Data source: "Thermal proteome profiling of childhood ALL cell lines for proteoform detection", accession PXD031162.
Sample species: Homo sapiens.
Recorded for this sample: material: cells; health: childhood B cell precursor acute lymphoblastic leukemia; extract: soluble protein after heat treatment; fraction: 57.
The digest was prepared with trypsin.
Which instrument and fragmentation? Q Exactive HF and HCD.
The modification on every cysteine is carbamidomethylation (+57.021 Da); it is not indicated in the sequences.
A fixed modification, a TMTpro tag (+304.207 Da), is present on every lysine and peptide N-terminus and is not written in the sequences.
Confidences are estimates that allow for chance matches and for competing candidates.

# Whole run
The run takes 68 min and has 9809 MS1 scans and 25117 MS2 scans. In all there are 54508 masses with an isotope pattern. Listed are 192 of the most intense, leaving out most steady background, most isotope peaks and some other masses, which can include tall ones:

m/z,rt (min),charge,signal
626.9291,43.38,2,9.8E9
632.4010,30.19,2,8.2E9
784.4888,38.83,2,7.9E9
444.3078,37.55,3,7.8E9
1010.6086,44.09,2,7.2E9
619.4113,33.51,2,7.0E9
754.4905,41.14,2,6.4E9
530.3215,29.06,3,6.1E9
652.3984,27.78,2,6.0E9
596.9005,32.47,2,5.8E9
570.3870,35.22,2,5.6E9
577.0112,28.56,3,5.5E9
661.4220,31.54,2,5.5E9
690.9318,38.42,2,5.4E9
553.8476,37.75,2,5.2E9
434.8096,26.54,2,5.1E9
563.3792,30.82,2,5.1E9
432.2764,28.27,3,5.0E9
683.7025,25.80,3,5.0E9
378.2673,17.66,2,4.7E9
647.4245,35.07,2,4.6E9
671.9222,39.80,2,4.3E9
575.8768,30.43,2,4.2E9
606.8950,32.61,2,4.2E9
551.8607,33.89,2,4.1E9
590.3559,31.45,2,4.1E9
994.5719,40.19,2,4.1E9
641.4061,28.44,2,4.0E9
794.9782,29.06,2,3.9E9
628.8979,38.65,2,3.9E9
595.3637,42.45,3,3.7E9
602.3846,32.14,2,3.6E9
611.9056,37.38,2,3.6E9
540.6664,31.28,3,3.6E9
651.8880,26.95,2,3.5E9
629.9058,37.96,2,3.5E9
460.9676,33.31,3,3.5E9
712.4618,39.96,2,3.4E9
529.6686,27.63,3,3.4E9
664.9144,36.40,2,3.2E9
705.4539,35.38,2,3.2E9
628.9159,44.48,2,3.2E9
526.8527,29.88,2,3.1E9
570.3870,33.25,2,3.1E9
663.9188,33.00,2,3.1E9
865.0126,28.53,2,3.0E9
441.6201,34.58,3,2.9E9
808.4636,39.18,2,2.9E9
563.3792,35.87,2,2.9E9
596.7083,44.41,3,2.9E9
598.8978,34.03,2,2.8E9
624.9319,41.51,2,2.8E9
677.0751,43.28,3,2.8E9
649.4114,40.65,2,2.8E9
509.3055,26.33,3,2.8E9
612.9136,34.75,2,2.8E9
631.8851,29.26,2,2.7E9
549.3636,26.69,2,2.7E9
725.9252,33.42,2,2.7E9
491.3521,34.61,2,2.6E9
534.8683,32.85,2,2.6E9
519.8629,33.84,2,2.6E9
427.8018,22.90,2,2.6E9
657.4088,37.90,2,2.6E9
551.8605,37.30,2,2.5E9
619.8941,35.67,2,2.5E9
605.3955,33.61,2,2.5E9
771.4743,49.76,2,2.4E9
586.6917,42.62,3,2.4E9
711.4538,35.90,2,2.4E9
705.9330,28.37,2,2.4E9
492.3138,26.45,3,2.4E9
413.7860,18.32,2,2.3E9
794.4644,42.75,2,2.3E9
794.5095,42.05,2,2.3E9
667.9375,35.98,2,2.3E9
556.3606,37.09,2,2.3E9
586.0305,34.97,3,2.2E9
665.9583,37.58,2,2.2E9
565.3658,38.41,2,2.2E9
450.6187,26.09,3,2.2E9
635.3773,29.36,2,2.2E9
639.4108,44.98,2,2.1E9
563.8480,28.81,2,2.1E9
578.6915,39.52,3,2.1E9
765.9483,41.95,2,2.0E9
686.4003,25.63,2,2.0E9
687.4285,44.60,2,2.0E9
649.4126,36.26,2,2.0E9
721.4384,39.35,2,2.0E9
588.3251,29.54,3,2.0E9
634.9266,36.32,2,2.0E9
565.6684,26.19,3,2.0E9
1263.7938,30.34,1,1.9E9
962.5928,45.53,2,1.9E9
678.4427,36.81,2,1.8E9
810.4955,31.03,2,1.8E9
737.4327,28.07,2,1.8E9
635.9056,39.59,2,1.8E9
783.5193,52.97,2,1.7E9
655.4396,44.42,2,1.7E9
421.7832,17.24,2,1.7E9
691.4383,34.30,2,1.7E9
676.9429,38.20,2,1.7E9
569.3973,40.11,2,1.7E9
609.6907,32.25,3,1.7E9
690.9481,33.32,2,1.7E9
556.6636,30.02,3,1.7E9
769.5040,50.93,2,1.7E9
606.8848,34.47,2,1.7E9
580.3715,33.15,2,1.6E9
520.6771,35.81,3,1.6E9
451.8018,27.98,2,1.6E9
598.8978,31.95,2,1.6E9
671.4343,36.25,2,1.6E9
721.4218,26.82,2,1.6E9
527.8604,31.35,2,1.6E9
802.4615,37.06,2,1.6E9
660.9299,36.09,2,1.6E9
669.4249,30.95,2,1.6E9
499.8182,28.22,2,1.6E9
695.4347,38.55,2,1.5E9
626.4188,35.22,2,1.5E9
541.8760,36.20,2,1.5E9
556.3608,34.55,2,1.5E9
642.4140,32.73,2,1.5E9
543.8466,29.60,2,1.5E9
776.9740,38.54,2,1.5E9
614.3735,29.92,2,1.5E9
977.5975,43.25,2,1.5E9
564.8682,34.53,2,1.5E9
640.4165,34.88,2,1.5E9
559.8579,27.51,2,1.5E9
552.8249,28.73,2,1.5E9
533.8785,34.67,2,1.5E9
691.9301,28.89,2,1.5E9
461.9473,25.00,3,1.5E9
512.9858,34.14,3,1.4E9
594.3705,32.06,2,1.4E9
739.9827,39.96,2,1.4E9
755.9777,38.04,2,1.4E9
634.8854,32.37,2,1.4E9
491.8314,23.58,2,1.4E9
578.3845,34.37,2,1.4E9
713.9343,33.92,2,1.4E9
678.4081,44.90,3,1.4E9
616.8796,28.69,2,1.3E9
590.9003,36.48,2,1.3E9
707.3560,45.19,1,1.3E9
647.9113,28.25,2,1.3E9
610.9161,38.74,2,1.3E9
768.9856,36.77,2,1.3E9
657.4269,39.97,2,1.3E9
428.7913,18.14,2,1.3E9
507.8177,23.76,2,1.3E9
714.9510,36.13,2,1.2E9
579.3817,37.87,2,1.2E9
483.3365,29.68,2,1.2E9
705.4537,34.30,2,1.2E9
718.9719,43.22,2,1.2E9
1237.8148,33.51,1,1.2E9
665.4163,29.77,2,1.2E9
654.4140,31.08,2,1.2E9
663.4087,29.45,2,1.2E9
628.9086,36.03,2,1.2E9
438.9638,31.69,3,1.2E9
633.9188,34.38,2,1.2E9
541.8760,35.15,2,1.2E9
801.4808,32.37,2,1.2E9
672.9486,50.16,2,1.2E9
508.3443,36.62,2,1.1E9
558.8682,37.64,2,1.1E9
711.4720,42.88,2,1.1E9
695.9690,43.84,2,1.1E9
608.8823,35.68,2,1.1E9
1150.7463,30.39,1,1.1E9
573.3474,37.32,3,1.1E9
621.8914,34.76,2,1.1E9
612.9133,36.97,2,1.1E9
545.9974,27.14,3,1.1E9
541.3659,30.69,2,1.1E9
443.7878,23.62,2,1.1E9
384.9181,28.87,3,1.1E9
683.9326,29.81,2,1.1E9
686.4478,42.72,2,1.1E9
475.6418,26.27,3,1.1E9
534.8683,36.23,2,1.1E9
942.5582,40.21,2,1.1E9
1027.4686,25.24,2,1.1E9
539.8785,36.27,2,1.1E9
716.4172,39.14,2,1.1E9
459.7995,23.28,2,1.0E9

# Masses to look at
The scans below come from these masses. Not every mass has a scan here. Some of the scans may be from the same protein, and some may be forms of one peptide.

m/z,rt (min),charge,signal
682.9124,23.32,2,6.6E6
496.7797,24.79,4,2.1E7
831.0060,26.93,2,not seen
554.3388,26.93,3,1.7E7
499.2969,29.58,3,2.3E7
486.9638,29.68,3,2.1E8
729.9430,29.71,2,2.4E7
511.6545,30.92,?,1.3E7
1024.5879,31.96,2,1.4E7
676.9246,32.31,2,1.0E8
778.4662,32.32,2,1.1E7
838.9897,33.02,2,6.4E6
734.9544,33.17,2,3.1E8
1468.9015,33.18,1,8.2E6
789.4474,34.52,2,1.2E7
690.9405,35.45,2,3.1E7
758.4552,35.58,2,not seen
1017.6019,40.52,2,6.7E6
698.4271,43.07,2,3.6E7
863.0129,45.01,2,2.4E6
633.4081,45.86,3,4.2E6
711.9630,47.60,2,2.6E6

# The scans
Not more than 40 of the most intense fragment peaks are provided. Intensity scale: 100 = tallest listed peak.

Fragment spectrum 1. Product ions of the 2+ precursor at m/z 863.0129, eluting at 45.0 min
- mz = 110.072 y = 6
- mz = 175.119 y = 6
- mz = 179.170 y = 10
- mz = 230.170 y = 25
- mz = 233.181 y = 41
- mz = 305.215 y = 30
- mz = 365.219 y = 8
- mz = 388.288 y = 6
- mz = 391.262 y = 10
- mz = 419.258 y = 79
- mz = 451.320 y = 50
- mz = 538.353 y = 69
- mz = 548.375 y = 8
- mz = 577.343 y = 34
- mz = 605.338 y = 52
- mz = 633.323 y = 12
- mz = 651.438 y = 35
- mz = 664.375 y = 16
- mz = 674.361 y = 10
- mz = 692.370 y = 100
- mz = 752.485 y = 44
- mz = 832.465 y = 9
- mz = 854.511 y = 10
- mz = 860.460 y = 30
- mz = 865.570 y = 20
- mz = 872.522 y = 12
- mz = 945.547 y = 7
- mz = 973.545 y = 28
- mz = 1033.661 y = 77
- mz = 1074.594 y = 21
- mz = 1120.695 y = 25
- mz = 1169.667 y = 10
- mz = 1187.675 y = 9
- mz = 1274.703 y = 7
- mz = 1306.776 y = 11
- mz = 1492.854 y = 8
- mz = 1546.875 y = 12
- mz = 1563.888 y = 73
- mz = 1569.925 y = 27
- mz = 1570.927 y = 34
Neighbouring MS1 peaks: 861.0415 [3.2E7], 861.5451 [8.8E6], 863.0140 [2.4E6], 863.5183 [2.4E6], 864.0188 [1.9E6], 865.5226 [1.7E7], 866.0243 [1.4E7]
Assignments: [(451.320, "y1"), (538.353, "y2"), (651.438, "y3"), (752.485, "y4"), (865.570, "y5"), (1033.661, "y7"), (1120.695, "y8"), (1306.776, "y9"), (419.258, "b1"), (605.338, "b2"), (692.370, "b3"), (860.460, "b5"), (973.545, "b6"), (1074.594, "b7"), (1187.675, "b8"), (1274.703, "b9"), (674.361, "b3-H2O"), (1169.667, "b8-H2O"), (391.262, "a1"), (577.343, "a2"), (664.375, "a3"), (832.465, "a5"), (945.547, "a6"), (305.215, "cleaved tag")]
Sequence: NWSPALTISK
Posterior probability: 0.99
Source protein: Ubiquitin-conjugating enzyme E2 E1 (UBE2E1, P51965) (or a close relative)

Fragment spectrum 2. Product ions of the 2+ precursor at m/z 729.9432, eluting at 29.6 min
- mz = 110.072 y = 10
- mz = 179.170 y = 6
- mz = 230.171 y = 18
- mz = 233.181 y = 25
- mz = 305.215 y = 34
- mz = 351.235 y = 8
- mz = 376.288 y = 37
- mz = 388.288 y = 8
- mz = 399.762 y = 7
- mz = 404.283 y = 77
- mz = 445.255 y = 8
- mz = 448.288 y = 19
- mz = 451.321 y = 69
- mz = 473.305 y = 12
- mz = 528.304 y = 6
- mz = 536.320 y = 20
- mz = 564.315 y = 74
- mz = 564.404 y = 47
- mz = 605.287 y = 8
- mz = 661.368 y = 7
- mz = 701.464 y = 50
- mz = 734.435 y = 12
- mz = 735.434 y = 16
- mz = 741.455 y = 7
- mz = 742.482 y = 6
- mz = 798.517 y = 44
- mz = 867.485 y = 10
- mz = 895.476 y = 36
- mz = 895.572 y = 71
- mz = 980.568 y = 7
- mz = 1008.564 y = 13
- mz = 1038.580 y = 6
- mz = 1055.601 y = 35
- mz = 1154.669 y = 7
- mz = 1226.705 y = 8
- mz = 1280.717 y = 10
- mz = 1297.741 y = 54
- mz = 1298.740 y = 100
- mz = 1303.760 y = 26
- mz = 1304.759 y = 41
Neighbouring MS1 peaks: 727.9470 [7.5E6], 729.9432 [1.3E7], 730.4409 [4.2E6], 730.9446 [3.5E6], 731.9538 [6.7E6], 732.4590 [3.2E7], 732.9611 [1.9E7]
Assignments: [(451.321, "y1"), (564.404, "y2"), (701.464, "y3"), (798.517, "y4"), (399.762, "y4++"), (895.572, "y5"), (448.288, "y5++"), (1055.601, "y6"), (528.304, "y6++"), (404.283, "b1"), (564.315, "b2"), (661.368, "b3"), (895.476, "b5"), (1008.564, "b6"), (1038.580, "y6-NH3"), (376.288, "a1"), (536.320, "a2"), (867.485, "a5"), (980.568, "a6"), (445.255, "int PPHL"), (110.072, "imm H"), (305.215, "cleaved tag")]
Sequence: VCPPHLK
Posterior probability: 0.99
Source protein: Nuclear mitotic apparatus protein 1 (NUMA1, Q14980)

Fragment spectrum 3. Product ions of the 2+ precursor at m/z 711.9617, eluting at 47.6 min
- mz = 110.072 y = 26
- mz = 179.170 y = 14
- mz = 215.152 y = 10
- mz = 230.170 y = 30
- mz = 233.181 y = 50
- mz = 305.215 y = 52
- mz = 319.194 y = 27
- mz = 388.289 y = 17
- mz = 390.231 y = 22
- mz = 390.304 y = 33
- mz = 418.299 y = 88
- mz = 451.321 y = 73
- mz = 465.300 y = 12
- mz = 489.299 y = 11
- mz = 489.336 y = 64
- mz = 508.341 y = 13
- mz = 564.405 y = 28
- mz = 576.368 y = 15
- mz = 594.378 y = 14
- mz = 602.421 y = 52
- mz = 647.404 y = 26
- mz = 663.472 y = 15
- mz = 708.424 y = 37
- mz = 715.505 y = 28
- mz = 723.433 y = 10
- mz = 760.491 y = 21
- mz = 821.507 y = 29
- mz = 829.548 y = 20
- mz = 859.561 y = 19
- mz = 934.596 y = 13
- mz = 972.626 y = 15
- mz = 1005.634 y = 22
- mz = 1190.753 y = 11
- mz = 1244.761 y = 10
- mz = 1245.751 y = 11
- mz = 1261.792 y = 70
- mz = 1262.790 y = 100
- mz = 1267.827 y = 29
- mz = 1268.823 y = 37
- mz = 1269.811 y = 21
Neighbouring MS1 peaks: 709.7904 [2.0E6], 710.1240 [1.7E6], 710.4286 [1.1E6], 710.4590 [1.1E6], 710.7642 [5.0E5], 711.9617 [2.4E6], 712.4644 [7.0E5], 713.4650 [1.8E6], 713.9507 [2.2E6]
Assignments: [(451.321, "y1"), (594.378, "y2"), (708.424, "y3"), (821.507, "y4"), (934.596, "y5"), (1005.634, "y6"), (418.299, "b1"), (489.336, "b2"), (602.421, "b3"), (715.505, "b4"), (829.548, "b5"), (576.368, "y2-H2O"), (390.304, "a1"), (305.215, "cleaved tag")]
Sequence: LALLNE(+14.02)K
Posterior probability: 0.90
Source protein: Nuclear mitotic apparatus protein 1 (NUMA1, Q14980)

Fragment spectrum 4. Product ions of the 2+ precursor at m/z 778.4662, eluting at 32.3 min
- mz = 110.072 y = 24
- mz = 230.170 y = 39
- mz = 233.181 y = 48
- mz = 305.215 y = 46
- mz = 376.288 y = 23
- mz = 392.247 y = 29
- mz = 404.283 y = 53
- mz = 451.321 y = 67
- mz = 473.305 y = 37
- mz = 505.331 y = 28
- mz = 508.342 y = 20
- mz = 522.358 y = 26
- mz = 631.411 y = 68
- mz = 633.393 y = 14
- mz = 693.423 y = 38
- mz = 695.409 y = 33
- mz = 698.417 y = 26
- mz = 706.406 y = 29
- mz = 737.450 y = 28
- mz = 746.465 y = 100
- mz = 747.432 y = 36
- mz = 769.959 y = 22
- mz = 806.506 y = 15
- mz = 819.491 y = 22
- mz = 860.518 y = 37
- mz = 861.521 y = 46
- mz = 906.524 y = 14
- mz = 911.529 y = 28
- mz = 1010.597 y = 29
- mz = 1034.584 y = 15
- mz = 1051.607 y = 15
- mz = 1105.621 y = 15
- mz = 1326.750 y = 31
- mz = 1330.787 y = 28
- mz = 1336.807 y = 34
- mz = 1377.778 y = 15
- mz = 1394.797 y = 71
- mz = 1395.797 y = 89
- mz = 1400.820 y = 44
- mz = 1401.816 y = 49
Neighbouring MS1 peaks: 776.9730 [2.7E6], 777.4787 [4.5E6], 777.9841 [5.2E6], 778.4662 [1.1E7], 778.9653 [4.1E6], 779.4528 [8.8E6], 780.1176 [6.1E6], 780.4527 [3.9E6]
Assignments: [(451.321, "y1"), (522.358, "y2"), (737.450, "y4"), (1051.607, "y7"), (392.247, "b1"), (505.331, "b2"), (706.406, "b4"), (819.491, "b5"), (906.524, "b6"), (1034.584, "b7"), (1105.621, "b8"), (633.393, "y3-NH3"), (769.959, "precursor-NH3++"), (305.215, "cleaved tag")]
Sequence: SISNLSQAK
Posterior probability: 0.90
Source protein: Nuclear mitotic apparatus protein 1 (NUMA1, Q14980)

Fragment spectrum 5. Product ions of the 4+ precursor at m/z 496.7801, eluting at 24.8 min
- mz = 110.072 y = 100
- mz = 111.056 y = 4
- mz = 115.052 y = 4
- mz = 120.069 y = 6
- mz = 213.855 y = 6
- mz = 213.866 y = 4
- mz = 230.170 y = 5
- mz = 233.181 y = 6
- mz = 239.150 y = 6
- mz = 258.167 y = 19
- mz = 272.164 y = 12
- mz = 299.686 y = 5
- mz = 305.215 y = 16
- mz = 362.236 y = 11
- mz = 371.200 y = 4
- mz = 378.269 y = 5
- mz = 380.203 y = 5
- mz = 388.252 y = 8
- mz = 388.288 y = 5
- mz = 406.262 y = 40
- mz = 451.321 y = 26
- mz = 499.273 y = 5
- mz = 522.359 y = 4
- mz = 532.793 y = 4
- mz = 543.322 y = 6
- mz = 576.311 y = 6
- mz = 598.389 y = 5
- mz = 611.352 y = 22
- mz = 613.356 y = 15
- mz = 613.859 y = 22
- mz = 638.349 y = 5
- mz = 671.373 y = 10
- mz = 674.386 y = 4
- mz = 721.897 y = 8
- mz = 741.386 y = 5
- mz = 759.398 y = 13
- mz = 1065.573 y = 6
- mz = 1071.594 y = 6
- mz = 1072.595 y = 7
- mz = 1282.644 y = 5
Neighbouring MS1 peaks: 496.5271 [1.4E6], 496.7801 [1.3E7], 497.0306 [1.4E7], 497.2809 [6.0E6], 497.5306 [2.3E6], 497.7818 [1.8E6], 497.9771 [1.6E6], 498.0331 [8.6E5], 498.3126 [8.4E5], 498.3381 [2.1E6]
Assignments: [(451.321, "y1"), (611.352, "y2"), (613.356, "y7++"), (406.262, "b1"), (543.322, "b2"), (272.164, "b2++"), (759.398, "b4"), (380.203, "b4++"), (741.386, "b4-H2O"), (371.200, "b4-H2O++"), (499.273, "b6-NH3++"), (378.269, "a1"), (110.072, "imm H"), (305.215, "cleaved tag"), (613.859, "y7++ 13C")]
Sequence: THTDVRPYVCK
Posterior probability: 0.99
Source protein: Transcription factor HIVEP2 (HIVEP2, P31629) (or a close relative)

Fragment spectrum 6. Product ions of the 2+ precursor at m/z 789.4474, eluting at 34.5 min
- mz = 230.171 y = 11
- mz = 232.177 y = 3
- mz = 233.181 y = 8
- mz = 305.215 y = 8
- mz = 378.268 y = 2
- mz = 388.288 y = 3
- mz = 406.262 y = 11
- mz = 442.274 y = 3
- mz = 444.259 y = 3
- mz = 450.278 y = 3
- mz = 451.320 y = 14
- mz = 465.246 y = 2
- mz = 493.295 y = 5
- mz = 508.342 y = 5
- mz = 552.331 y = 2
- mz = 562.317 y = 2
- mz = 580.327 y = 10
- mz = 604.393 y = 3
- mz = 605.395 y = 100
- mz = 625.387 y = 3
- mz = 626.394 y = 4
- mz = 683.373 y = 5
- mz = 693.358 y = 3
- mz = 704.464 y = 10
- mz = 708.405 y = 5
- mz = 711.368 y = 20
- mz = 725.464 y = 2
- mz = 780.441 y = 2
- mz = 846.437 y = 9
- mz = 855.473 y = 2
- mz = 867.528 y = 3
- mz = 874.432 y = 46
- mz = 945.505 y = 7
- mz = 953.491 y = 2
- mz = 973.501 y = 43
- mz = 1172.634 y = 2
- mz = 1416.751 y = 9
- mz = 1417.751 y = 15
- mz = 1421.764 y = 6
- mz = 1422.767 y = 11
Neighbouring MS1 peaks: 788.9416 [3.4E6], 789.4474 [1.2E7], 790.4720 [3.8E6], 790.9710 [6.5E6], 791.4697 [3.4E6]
Assignments: [(451.320, "y1"), (508.342, "y2"), (605.395, "y3"), (704.464, "y4"), (867.528, "y5"), (1172.634, "y8"), (406.262, "b1"), (493.295, "b2"), (580.327, "b3"), (711.368, "b4"), (874.432, "b5"), (973.501, "b6"), (562.317, "b3-H2O"), (693.358, "b4-H2O"), (378.268, "a1"), (552.331, "a3"), (683.373, "a4"), (846.437, "a5"), (945.505, "a6"), (780.441, "precursor-H2O++"), (305.215, "cleaved tag")]
Sequence: TSSMYVPGK
Posterior probability: 0.99
Source protein: Prefoldin subunit 5 (PFDN5, Q99471)

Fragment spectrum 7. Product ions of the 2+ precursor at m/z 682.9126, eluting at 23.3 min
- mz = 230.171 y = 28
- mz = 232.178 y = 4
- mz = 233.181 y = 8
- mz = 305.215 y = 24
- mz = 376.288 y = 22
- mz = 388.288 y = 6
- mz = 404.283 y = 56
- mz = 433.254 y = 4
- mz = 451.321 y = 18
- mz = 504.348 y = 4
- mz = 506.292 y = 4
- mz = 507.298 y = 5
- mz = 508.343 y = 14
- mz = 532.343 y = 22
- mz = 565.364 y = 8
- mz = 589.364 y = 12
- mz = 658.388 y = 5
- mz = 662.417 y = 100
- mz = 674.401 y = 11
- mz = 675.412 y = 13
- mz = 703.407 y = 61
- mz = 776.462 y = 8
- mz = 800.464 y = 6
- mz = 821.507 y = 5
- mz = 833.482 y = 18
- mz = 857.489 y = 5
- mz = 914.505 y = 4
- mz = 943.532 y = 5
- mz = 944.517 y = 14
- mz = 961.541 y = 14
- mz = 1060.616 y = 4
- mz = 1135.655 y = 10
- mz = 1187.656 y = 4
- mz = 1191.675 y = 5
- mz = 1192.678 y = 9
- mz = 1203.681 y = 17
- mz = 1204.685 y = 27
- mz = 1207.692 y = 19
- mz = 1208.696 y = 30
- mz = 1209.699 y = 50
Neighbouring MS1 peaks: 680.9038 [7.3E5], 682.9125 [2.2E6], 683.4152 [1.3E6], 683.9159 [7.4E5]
Assignments: [(451.321, "y1"), (508.343, "y2"), (565.364, "y3"), (662.417, "y4"), (776.462, "y5"), (833.482, "y6"), (961.541, "y7"), (404.283, "b1"), (532.343, "b2"), (589.364, "b3"), (703.407, "b4"), (800.464, "b5"), (857.489, "b6"), (914.505, "b7"), (944.517, "y7-NH3"), (376.288, "a1"), (504.348, "a2"), (675.412, "a4"), (674.401, "precursor-NH3++"), (305.215, "cleaved tag")]
Sequence: VQGNPGGK
Posterior probability: 0.99
Source protein: Lipoma-preferred partner (LPP, Q93052)

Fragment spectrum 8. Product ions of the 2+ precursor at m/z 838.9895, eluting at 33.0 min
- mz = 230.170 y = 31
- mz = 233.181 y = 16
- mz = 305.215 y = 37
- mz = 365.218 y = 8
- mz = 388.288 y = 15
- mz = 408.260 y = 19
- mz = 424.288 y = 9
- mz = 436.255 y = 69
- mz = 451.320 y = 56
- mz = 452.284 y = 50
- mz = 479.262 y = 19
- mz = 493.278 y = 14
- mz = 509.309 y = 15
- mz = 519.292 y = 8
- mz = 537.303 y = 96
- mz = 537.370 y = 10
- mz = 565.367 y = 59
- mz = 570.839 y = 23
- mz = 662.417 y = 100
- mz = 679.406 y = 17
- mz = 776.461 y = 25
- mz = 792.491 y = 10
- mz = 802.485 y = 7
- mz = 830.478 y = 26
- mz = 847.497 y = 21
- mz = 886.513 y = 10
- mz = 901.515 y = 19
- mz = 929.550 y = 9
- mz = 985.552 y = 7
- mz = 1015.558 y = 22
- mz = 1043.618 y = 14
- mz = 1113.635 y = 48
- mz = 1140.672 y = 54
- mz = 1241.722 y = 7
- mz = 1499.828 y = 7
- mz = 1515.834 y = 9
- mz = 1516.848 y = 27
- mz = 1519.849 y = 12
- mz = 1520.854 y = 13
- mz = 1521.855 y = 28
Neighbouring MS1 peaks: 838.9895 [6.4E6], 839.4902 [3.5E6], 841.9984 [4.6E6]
Assignments: [(451.320, "y1"), (565.367, "y2"), (662.417, "y3"), (776.461, "y4"), (847.497, "y5"), (1043.618, "y7"), (1140.672, "y8"), (570.839, "y8++"), (1241.722, "y9"), (436.255, "b1"), (537.303, "b2"), (830.478, "b5"), (901.515, "b6"), (1015.558, "b7"), (519.292, "b2-H2O"), (408.260, "a1"), (509.309, "a2"), (802.485, "a5"), (365.218, "int PPVA"), (479.262, "int PPVAN"), (305.215, "cleaved tag")]
Sequence: MTPPVANPNK
Posterior probability: 0.99
Source protein: Mastermind-like protein 3 (MAML3, Q96JK9)

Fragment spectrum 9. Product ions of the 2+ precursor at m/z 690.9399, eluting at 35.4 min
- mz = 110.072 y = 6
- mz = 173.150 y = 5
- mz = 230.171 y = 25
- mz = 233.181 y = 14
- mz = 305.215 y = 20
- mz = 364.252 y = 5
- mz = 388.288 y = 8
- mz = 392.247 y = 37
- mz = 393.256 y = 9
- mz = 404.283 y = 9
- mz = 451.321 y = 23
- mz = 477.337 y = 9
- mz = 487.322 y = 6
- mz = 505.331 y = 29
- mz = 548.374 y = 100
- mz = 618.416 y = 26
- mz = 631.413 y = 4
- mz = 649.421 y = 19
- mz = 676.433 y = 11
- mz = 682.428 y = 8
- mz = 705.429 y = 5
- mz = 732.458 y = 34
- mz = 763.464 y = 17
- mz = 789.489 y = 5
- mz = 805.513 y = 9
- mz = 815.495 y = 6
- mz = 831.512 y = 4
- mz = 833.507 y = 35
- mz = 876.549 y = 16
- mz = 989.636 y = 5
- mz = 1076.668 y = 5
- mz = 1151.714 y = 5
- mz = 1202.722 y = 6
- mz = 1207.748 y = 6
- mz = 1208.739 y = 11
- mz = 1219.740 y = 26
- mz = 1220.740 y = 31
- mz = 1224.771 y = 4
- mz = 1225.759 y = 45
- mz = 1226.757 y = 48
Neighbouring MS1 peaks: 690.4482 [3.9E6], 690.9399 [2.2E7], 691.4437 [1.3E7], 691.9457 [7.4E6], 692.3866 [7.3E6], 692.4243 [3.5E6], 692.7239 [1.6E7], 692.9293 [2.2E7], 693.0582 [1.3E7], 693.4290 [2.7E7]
Assignments: [(451.321, "y1"), (548.374, "y2"), (649.421, "y3"), (763.464, "y4"), (876.549, "y5"), (989.636, "y6"), (392.247, "b1"), (505.331, "b2"), (618.416, "b3"), (732.458, "b4"), (833.507, "b5"), (631.413, "y3-H2O"), (487.322, "b2-H2O"), (815.495, "b5-H2O"), (364.252, "a1"), (477.337, "a2"), (805.513, "a5"), (682.428, "precursor-NH3++"), (305.215, "cleaved tag")]
Sequence: SILNTPK
Posterior probability: 0.99
Source protein: Nuclear mitotic apparatus protein 1 (NUMA1, Q14980)

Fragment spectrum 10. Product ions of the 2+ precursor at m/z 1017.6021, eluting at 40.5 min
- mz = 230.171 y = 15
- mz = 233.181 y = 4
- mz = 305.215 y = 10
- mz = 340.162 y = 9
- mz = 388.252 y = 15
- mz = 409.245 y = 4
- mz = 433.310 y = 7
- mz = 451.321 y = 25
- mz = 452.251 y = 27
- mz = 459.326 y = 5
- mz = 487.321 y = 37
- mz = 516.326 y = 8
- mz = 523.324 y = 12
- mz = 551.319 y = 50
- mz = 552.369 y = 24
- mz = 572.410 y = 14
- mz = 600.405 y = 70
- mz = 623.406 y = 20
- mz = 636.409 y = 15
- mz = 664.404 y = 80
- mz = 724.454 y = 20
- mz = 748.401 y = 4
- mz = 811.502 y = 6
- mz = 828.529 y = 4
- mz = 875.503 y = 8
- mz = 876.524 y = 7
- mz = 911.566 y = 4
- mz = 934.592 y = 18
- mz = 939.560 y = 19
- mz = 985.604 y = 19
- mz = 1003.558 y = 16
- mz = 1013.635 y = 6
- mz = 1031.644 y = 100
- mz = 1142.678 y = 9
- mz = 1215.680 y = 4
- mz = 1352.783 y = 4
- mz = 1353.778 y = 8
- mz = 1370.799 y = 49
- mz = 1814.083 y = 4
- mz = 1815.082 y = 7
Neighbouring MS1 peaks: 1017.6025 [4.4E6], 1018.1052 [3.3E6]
Assignments: [(451.321, "y1"), (552.369, "y2"), (623.406, "y3"), (724.454, "y4"), (934.592, "y6"), (1031.644, "y7"), (516.326, "y7++"), (1370.799, "y10"), (452.251, "b1"), (551.319, "b2"), (664.404, "b3"), (875.503, "b5"), (1003.558, "b6"), (433.310, "y1-H2O"), (1013.635, "y7-H2O"), (1142.678, "y8-NH3"), (1352.783, "y10-H2O"), (1353.778, "y10-NH3"), (487.321, "b2-CH4SO"), (600.405, "b3-CH4SO"), (811.502, "b5-CH4SO"), (939.560, "b6-CH4SO"), (523.324, "a2"), (636.409, "a3"), (985.604, "precursor-CH4SO++"), (340.162, "int PNQ"), (409.245, "int PPLT"), (305.215, "cleaved tag")]
Sequence: M(+15.99)VIPNQPPLTATK
Posterior probability: 0.99
Source protein: Lipoma-preferred partner (LPP, Q93052)

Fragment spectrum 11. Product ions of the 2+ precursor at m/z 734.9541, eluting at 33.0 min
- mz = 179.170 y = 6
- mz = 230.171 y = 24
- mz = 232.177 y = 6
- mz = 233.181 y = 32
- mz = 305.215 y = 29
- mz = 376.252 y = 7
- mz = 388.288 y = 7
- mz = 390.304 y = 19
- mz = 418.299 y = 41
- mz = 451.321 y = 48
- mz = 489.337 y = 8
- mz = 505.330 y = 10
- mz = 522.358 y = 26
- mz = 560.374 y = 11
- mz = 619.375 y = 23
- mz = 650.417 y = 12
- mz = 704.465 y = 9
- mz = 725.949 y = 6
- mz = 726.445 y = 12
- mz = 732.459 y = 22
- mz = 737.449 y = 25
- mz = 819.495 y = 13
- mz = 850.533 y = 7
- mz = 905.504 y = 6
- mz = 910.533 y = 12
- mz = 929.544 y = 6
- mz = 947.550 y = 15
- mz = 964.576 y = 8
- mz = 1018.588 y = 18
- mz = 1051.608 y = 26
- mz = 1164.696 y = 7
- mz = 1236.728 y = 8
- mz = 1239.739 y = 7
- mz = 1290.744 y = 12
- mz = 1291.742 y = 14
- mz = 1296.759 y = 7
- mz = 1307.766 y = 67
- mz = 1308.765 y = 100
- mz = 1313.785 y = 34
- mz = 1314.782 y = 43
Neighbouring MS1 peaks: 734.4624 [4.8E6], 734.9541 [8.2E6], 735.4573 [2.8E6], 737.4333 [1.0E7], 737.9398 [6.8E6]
Compared with scan 4, this peptide measures about 87.02 Da lighter. Shared peaks include that scan's y1, y2, y4 and y7. Shifted by that mass: that scan's b2 to 418.299 (b1 here), b4 to 619.375 (b3 here), b5 to 732.459 (b4 here), b6 to 819.495 (b5 here), b7 to 947.550 (b6 here).
Assignments: [(451.321, "y1"), (522.358, "y2"), (650.417, "y3"), (737.449, "y4"), (850.533, "y5"), (964.576, "y6"), (1051.608, "y7"), (418.299, "b1"), (505.330, "b2"), (619.375, "b3"), (732.459, "b4"), (819.495, "b5"), (947.550, "b6"), (1018.588, "b7"), (929.544, "b6-H2O"), (390.304, "a1"), (704.465, "a4"), (725.949, "precursor-H2O++"), (726.445, "precursor-NH3++"), (305.215, "cleaved tag")]
Sequence: ISNLSQAK
Posterior probability: 0.99
Source protein: Nuclear mitotic apparatus protein 1 (NUMA1, Q14980)

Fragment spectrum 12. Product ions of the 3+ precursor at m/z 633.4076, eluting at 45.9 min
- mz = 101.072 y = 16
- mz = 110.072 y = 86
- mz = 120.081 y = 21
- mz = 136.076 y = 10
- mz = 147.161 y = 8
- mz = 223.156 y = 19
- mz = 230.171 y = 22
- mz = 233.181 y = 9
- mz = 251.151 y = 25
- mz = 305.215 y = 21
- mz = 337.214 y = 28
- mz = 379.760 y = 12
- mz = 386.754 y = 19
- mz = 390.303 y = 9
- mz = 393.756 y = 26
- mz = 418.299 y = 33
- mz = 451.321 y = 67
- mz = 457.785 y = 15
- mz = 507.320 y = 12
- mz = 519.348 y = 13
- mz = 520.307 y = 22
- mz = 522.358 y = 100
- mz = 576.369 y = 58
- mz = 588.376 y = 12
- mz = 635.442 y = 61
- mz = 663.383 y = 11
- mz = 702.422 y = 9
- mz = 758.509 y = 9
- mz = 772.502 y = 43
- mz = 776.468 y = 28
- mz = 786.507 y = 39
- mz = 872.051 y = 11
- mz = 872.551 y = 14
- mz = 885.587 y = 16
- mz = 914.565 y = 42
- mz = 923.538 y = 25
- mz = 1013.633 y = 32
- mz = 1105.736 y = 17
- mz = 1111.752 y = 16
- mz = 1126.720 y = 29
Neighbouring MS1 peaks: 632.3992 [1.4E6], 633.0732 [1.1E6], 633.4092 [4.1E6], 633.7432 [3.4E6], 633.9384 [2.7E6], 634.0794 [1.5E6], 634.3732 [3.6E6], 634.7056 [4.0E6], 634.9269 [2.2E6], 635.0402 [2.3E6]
Assignments: [(451.321, "y1"), (522.358, "y2"), (635.442, "y3"), (772.502, "y4"), (386.754, "y4++"), (885.587, "y5"), (418.299, "b1"), (519.348, "b2"), (576.369, "b3"), (786.507, "b5"), (914.565, "b6"), (1013.633, "b7"), (1126.720, "b8"), (390.303, "a1"), (758.509, "a5"), (223.156, "int IH-CO"), (251.151, "int IH"), (101.072, "imm Q"), (110.072, "imm H"), (305.215, "cleaved tag")]
Sequence: LTGPIQVIHLAK
Posterior probability: 0.99
Source protein: FYN-binding protein 1 (FYB1, O15117)
Probably co-isolated: MIGGLFIYNHK (3+), giving y2 588.376, b4 663.383, y3 702.422, b5 776.468, b6 923.538

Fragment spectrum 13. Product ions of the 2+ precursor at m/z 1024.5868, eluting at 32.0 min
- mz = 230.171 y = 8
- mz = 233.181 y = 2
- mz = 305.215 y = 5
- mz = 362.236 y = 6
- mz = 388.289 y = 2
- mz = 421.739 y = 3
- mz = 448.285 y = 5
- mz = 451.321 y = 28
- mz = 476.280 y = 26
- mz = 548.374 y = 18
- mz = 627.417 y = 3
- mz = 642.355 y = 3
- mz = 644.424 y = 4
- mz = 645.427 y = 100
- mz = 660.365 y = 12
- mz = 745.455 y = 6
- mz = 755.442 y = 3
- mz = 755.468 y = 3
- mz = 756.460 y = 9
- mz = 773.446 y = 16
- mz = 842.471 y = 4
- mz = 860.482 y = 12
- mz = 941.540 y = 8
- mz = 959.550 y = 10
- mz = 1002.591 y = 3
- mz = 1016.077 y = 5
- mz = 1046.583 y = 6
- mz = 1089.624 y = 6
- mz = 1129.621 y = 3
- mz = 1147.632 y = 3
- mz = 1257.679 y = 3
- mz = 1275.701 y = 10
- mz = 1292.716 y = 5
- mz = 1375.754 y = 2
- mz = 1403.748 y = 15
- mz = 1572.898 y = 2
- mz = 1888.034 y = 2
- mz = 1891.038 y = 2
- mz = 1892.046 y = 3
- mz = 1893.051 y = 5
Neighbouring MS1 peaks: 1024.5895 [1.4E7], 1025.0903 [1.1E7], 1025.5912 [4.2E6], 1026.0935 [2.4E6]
Assignments: [(451.321, "y1"), (548.374, "y2"), (645.427, "y3"), (1002.591, "y6"), (1089.624, "y7"), (1572.898, "y12"), (362.236, "b1"), (476.280, "b2"), (660.365, "b4"), (773.446, "b5"), (860.482, "b6"), (959.550, "b7"), (1046.583, "b8"), (1147.632, "b9"), (1403.748, "b11"), (627.417, "y3-H2O"), (756.460, "y4-NH3"), (642.355, "b4-H2O"), (755.442, "b5-H2O"), (842.471, "b6-H2O"), (941.540, "b7-H2O"), (1129.621, "b9-H2O"), (1257.679, "b10-H2O"), (448.285, "a2"), (745.455, "a5"), (1375.754, "a11"), (1016.077, "precursor-NH3++"), (305.215, "cleaved tag")]
Sequence: GNPSISVSTQQPPK
Posterior probability: 0.99
Source protein: Lipoma-preferred partner (LPP, Q93052)

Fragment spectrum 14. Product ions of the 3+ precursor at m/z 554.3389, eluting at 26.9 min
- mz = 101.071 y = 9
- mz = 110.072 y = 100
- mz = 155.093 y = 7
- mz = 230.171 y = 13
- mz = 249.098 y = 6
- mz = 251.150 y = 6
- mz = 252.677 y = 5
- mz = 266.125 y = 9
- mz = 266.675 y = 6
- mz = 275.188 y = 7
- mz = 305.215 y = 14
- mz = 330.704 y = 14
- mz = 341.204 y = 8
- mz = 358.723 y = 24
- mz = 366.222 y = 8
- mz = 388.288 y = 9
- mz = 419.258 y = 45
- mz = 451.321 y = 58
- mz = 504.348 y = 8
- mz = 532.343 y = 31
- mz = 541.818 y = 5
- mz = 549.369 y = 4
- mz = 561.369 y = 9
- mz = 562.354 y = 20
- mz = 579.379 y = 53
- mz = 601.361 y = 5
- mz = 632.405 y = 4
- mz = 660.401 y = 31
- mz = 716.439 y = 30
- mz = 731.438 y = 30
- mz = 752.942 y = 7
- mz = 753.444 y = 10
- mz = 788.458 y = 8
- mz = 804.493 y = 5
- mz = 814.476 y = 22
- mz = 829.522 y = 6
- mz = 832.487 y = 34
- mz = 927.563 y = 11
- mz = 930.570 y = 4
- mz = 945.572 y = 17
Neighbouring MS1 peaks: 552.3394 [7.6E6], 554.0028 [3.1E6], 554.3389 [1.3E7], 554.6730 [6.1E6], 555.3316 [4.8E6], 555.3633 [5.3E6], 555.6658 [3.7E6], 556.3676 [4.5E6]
Assignments: [(451.321, "y1"), (579.379, "y2"), (716.439, "y3"), (358.723, "y3++"), (829.522, "y4"), (930.570, "y5"), (419.258, "b1"), (532.343, "b2"), (660.401, "b3"), (731.438, "b4"), (832.487, "b5"), (945.572, "b6"), (541.818, "b7++"), (561.369, "y2-H2O"), (562.354, "y2-NH3"), (814.476, "b5-H2O"), (927.563, "b6-H2O"), (504.348, "a2"), (632.405, "a3"), (804.493, "a5"), (251.150, "int LH"), (266.125, "int HQ"), (101.071, "imm Q"), (110.072, "imm H"), (305.215, "cleaved tag")]
Sequence: NIQATLHQK
Posterior probability: 0.99
Source protein: Early endosome antigen 1 (EEA1, Q15075)

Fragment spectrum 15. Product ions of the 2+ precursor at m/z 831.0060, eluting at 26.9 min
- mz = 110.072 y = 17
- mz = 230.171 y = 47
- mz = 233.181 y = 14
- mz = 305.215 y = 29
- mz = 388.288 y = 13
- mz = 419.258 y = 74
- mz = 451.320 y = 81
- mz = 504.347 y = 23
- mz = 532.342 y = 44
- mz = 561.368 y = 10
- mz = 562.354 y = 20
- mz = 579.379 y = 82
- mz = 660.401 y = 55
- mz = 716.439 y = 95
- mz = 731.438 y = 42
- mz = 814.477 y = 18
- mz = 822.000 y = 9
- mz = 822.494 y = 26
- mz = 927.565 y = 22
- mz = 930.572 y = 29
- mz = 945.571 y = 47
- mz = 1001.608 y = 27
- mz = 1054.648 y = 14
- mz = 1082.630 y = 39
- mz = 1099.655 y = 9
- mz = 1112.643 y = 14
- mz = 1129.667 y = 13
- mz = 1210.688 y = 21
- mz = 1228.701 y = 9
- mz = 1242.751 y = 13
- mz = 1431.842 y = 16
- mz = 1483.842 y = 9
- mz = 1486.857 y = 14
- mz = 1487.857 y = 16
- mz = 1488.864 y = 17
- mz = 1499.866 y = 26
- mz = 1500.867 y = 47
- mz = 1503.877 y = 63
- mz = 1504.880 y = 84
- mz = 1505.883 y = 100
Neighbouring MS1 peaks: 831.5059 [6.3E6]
Same neutral mass as scan 14, at another charge and at about the same time. Shared peaks include scan 14's b2, b3, b4, b6, y1, y2, y3 and y5.
Assignments: [(451.320, "y1"), (579.379, "y2"), (716.439, "y3"), (930.572, "y5"), (1001.608, "y6"), (1129.667, "y7"), (1242.751, "y8"), (419.258, "b1"), (532.342, "b2"), (660.401, "b3"), (731.438, "b4"), (945.571, "b6"), (1082.630, "b7"), (1210.688, "b8"), (561.368, "y2-H2O"), (562.354, "y2-NH3"), (1112.643, "y7-NH3"), (814.477, "b5-H2O"), (927.565, "b6-H2O"), (504.347, "a2"), (822.000, "precursor-H2O++"), (822.494, "precursor-NH3++"), (110.072, "imm H"), (305.215, "cleaved tag")]
Sequence: NIQATLHQK
Posterior probability: 0.99
Source protein: Early endosome antigen 1 (EEA1, Q15075)

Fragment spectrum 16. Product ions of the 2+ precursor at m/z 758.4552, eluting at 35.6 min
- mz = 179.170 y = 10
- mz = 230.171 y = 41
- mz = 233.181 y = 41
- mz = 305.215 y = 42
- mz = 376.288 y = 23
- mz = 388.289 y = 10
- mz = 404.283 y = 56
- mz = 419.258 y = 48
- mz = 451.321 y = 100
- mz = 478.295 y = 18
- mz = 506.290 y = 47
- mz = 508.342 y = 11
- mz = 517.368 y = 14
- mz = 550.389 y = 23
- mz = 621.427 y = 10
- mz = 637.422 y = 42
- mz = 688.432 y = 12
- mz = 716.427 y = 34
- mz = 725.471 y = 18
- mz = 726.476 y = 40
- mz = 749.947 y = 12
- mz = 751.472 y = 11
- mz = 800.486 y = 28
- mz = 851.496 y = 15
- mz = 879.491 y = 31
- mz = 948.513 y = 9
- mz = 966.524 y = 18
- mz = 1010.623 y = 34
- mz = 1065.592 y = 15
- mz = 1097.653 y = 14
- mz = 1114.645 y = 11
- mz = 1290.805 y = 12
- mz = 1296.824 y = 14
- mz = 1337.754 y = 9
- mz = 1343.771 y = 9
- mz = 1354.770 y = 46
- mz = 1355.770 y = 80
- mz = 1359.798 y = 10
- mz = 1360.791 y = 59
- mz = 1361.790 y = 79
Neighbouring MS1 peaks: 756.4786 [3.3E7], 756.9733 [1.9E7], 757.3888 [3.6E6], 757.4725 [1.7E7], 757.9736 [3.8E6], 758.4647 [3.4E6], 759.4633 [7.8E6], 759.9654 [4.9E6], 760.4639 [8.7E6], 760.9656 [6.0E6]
Assignments: [(451.321, "y1"), (550.389, "y2"), (637.422, "y3"), (800.486, "y4"), (1010.623, "y6"), (1097.653, "y7"), (419.258, "b1"), (506.290, "b2"), (716.427, "b4"), (879.491, "b5"), (966.524, "b6"), (1065.592, "b7"), (948.513, "b6-H2O"), (478.295, "a2"), (688.432, "a4"), (851.496, "a5"), (749.947, "precursor-NH3++"), (305.215, "cleaved tag")]
Sequence: NSPLYSVK
Posterior probability: 0.99
Source protein: ATP-dependent RNA helicase DDX19A (DDX19A, Q9NUU7) (or a close relative)

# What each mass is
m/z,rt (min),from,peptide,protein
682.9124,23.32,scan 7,VQGNPGGK,LPP
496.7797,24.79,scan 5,THTDVRPYVCK,HIVEP2 (or a close relative)
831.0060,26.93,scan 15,NIQATLHQK,EEA1
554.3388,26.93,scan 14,NIQATLHQK,EEA1
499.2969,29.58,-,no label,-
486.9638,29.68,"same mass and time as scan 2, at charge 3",VCPPHLK,NUMA1
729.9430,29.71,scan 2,VCPPHLK,NUMA1
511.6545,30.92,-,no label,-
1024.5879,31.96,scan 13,GNPSISVSTQQPPK,LPP
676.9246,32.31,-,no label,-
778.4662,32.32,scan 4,SISNLSQAK,NUMA1
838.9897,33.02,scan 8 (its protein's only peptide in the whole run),MTPPVANPNK,MAML3 (rests on one peptide)
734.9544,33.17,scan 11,ISNLSQAK,NUMA1
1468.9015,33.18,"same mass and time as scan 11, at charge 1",ISNLSQAK,NUMA1
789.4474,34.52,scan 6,TSSMYVPGK,PFDN5
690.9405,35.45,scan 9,SILNTPK,NUMA1
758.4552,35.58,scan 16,NSPLYSVK,DDX19A (or a close relative)
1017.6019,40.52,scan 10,M(+15.99)VIPNQPPLTATK,LPP
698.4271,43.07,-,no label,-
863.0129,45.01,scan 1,NWSPALTISK,UBE2E1 (or a close relative)
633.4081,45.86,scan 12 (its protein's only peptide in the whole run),LTGPIQVIHLAK,FYB1 (rests on one peptide)
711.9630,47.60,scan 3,LALLNE(+14.02)K,NUMA1

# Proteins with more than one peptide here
- Scans 2, 3, 4, 9 and 11: 5 peptides of Nuclear mitotic apparatus protein 1 (NUMA1, Q14980). These scans cover residues 261-267, 474-482, 1929-1935 and 2051-2057 of its 2115 residues.
- Scans 7, 10 and 13: 3 peptides of Lipoma-preferred partner (LPP, Q93052). These scans cover residues 30-43, 101-108 and 164-176 of its 612 residues.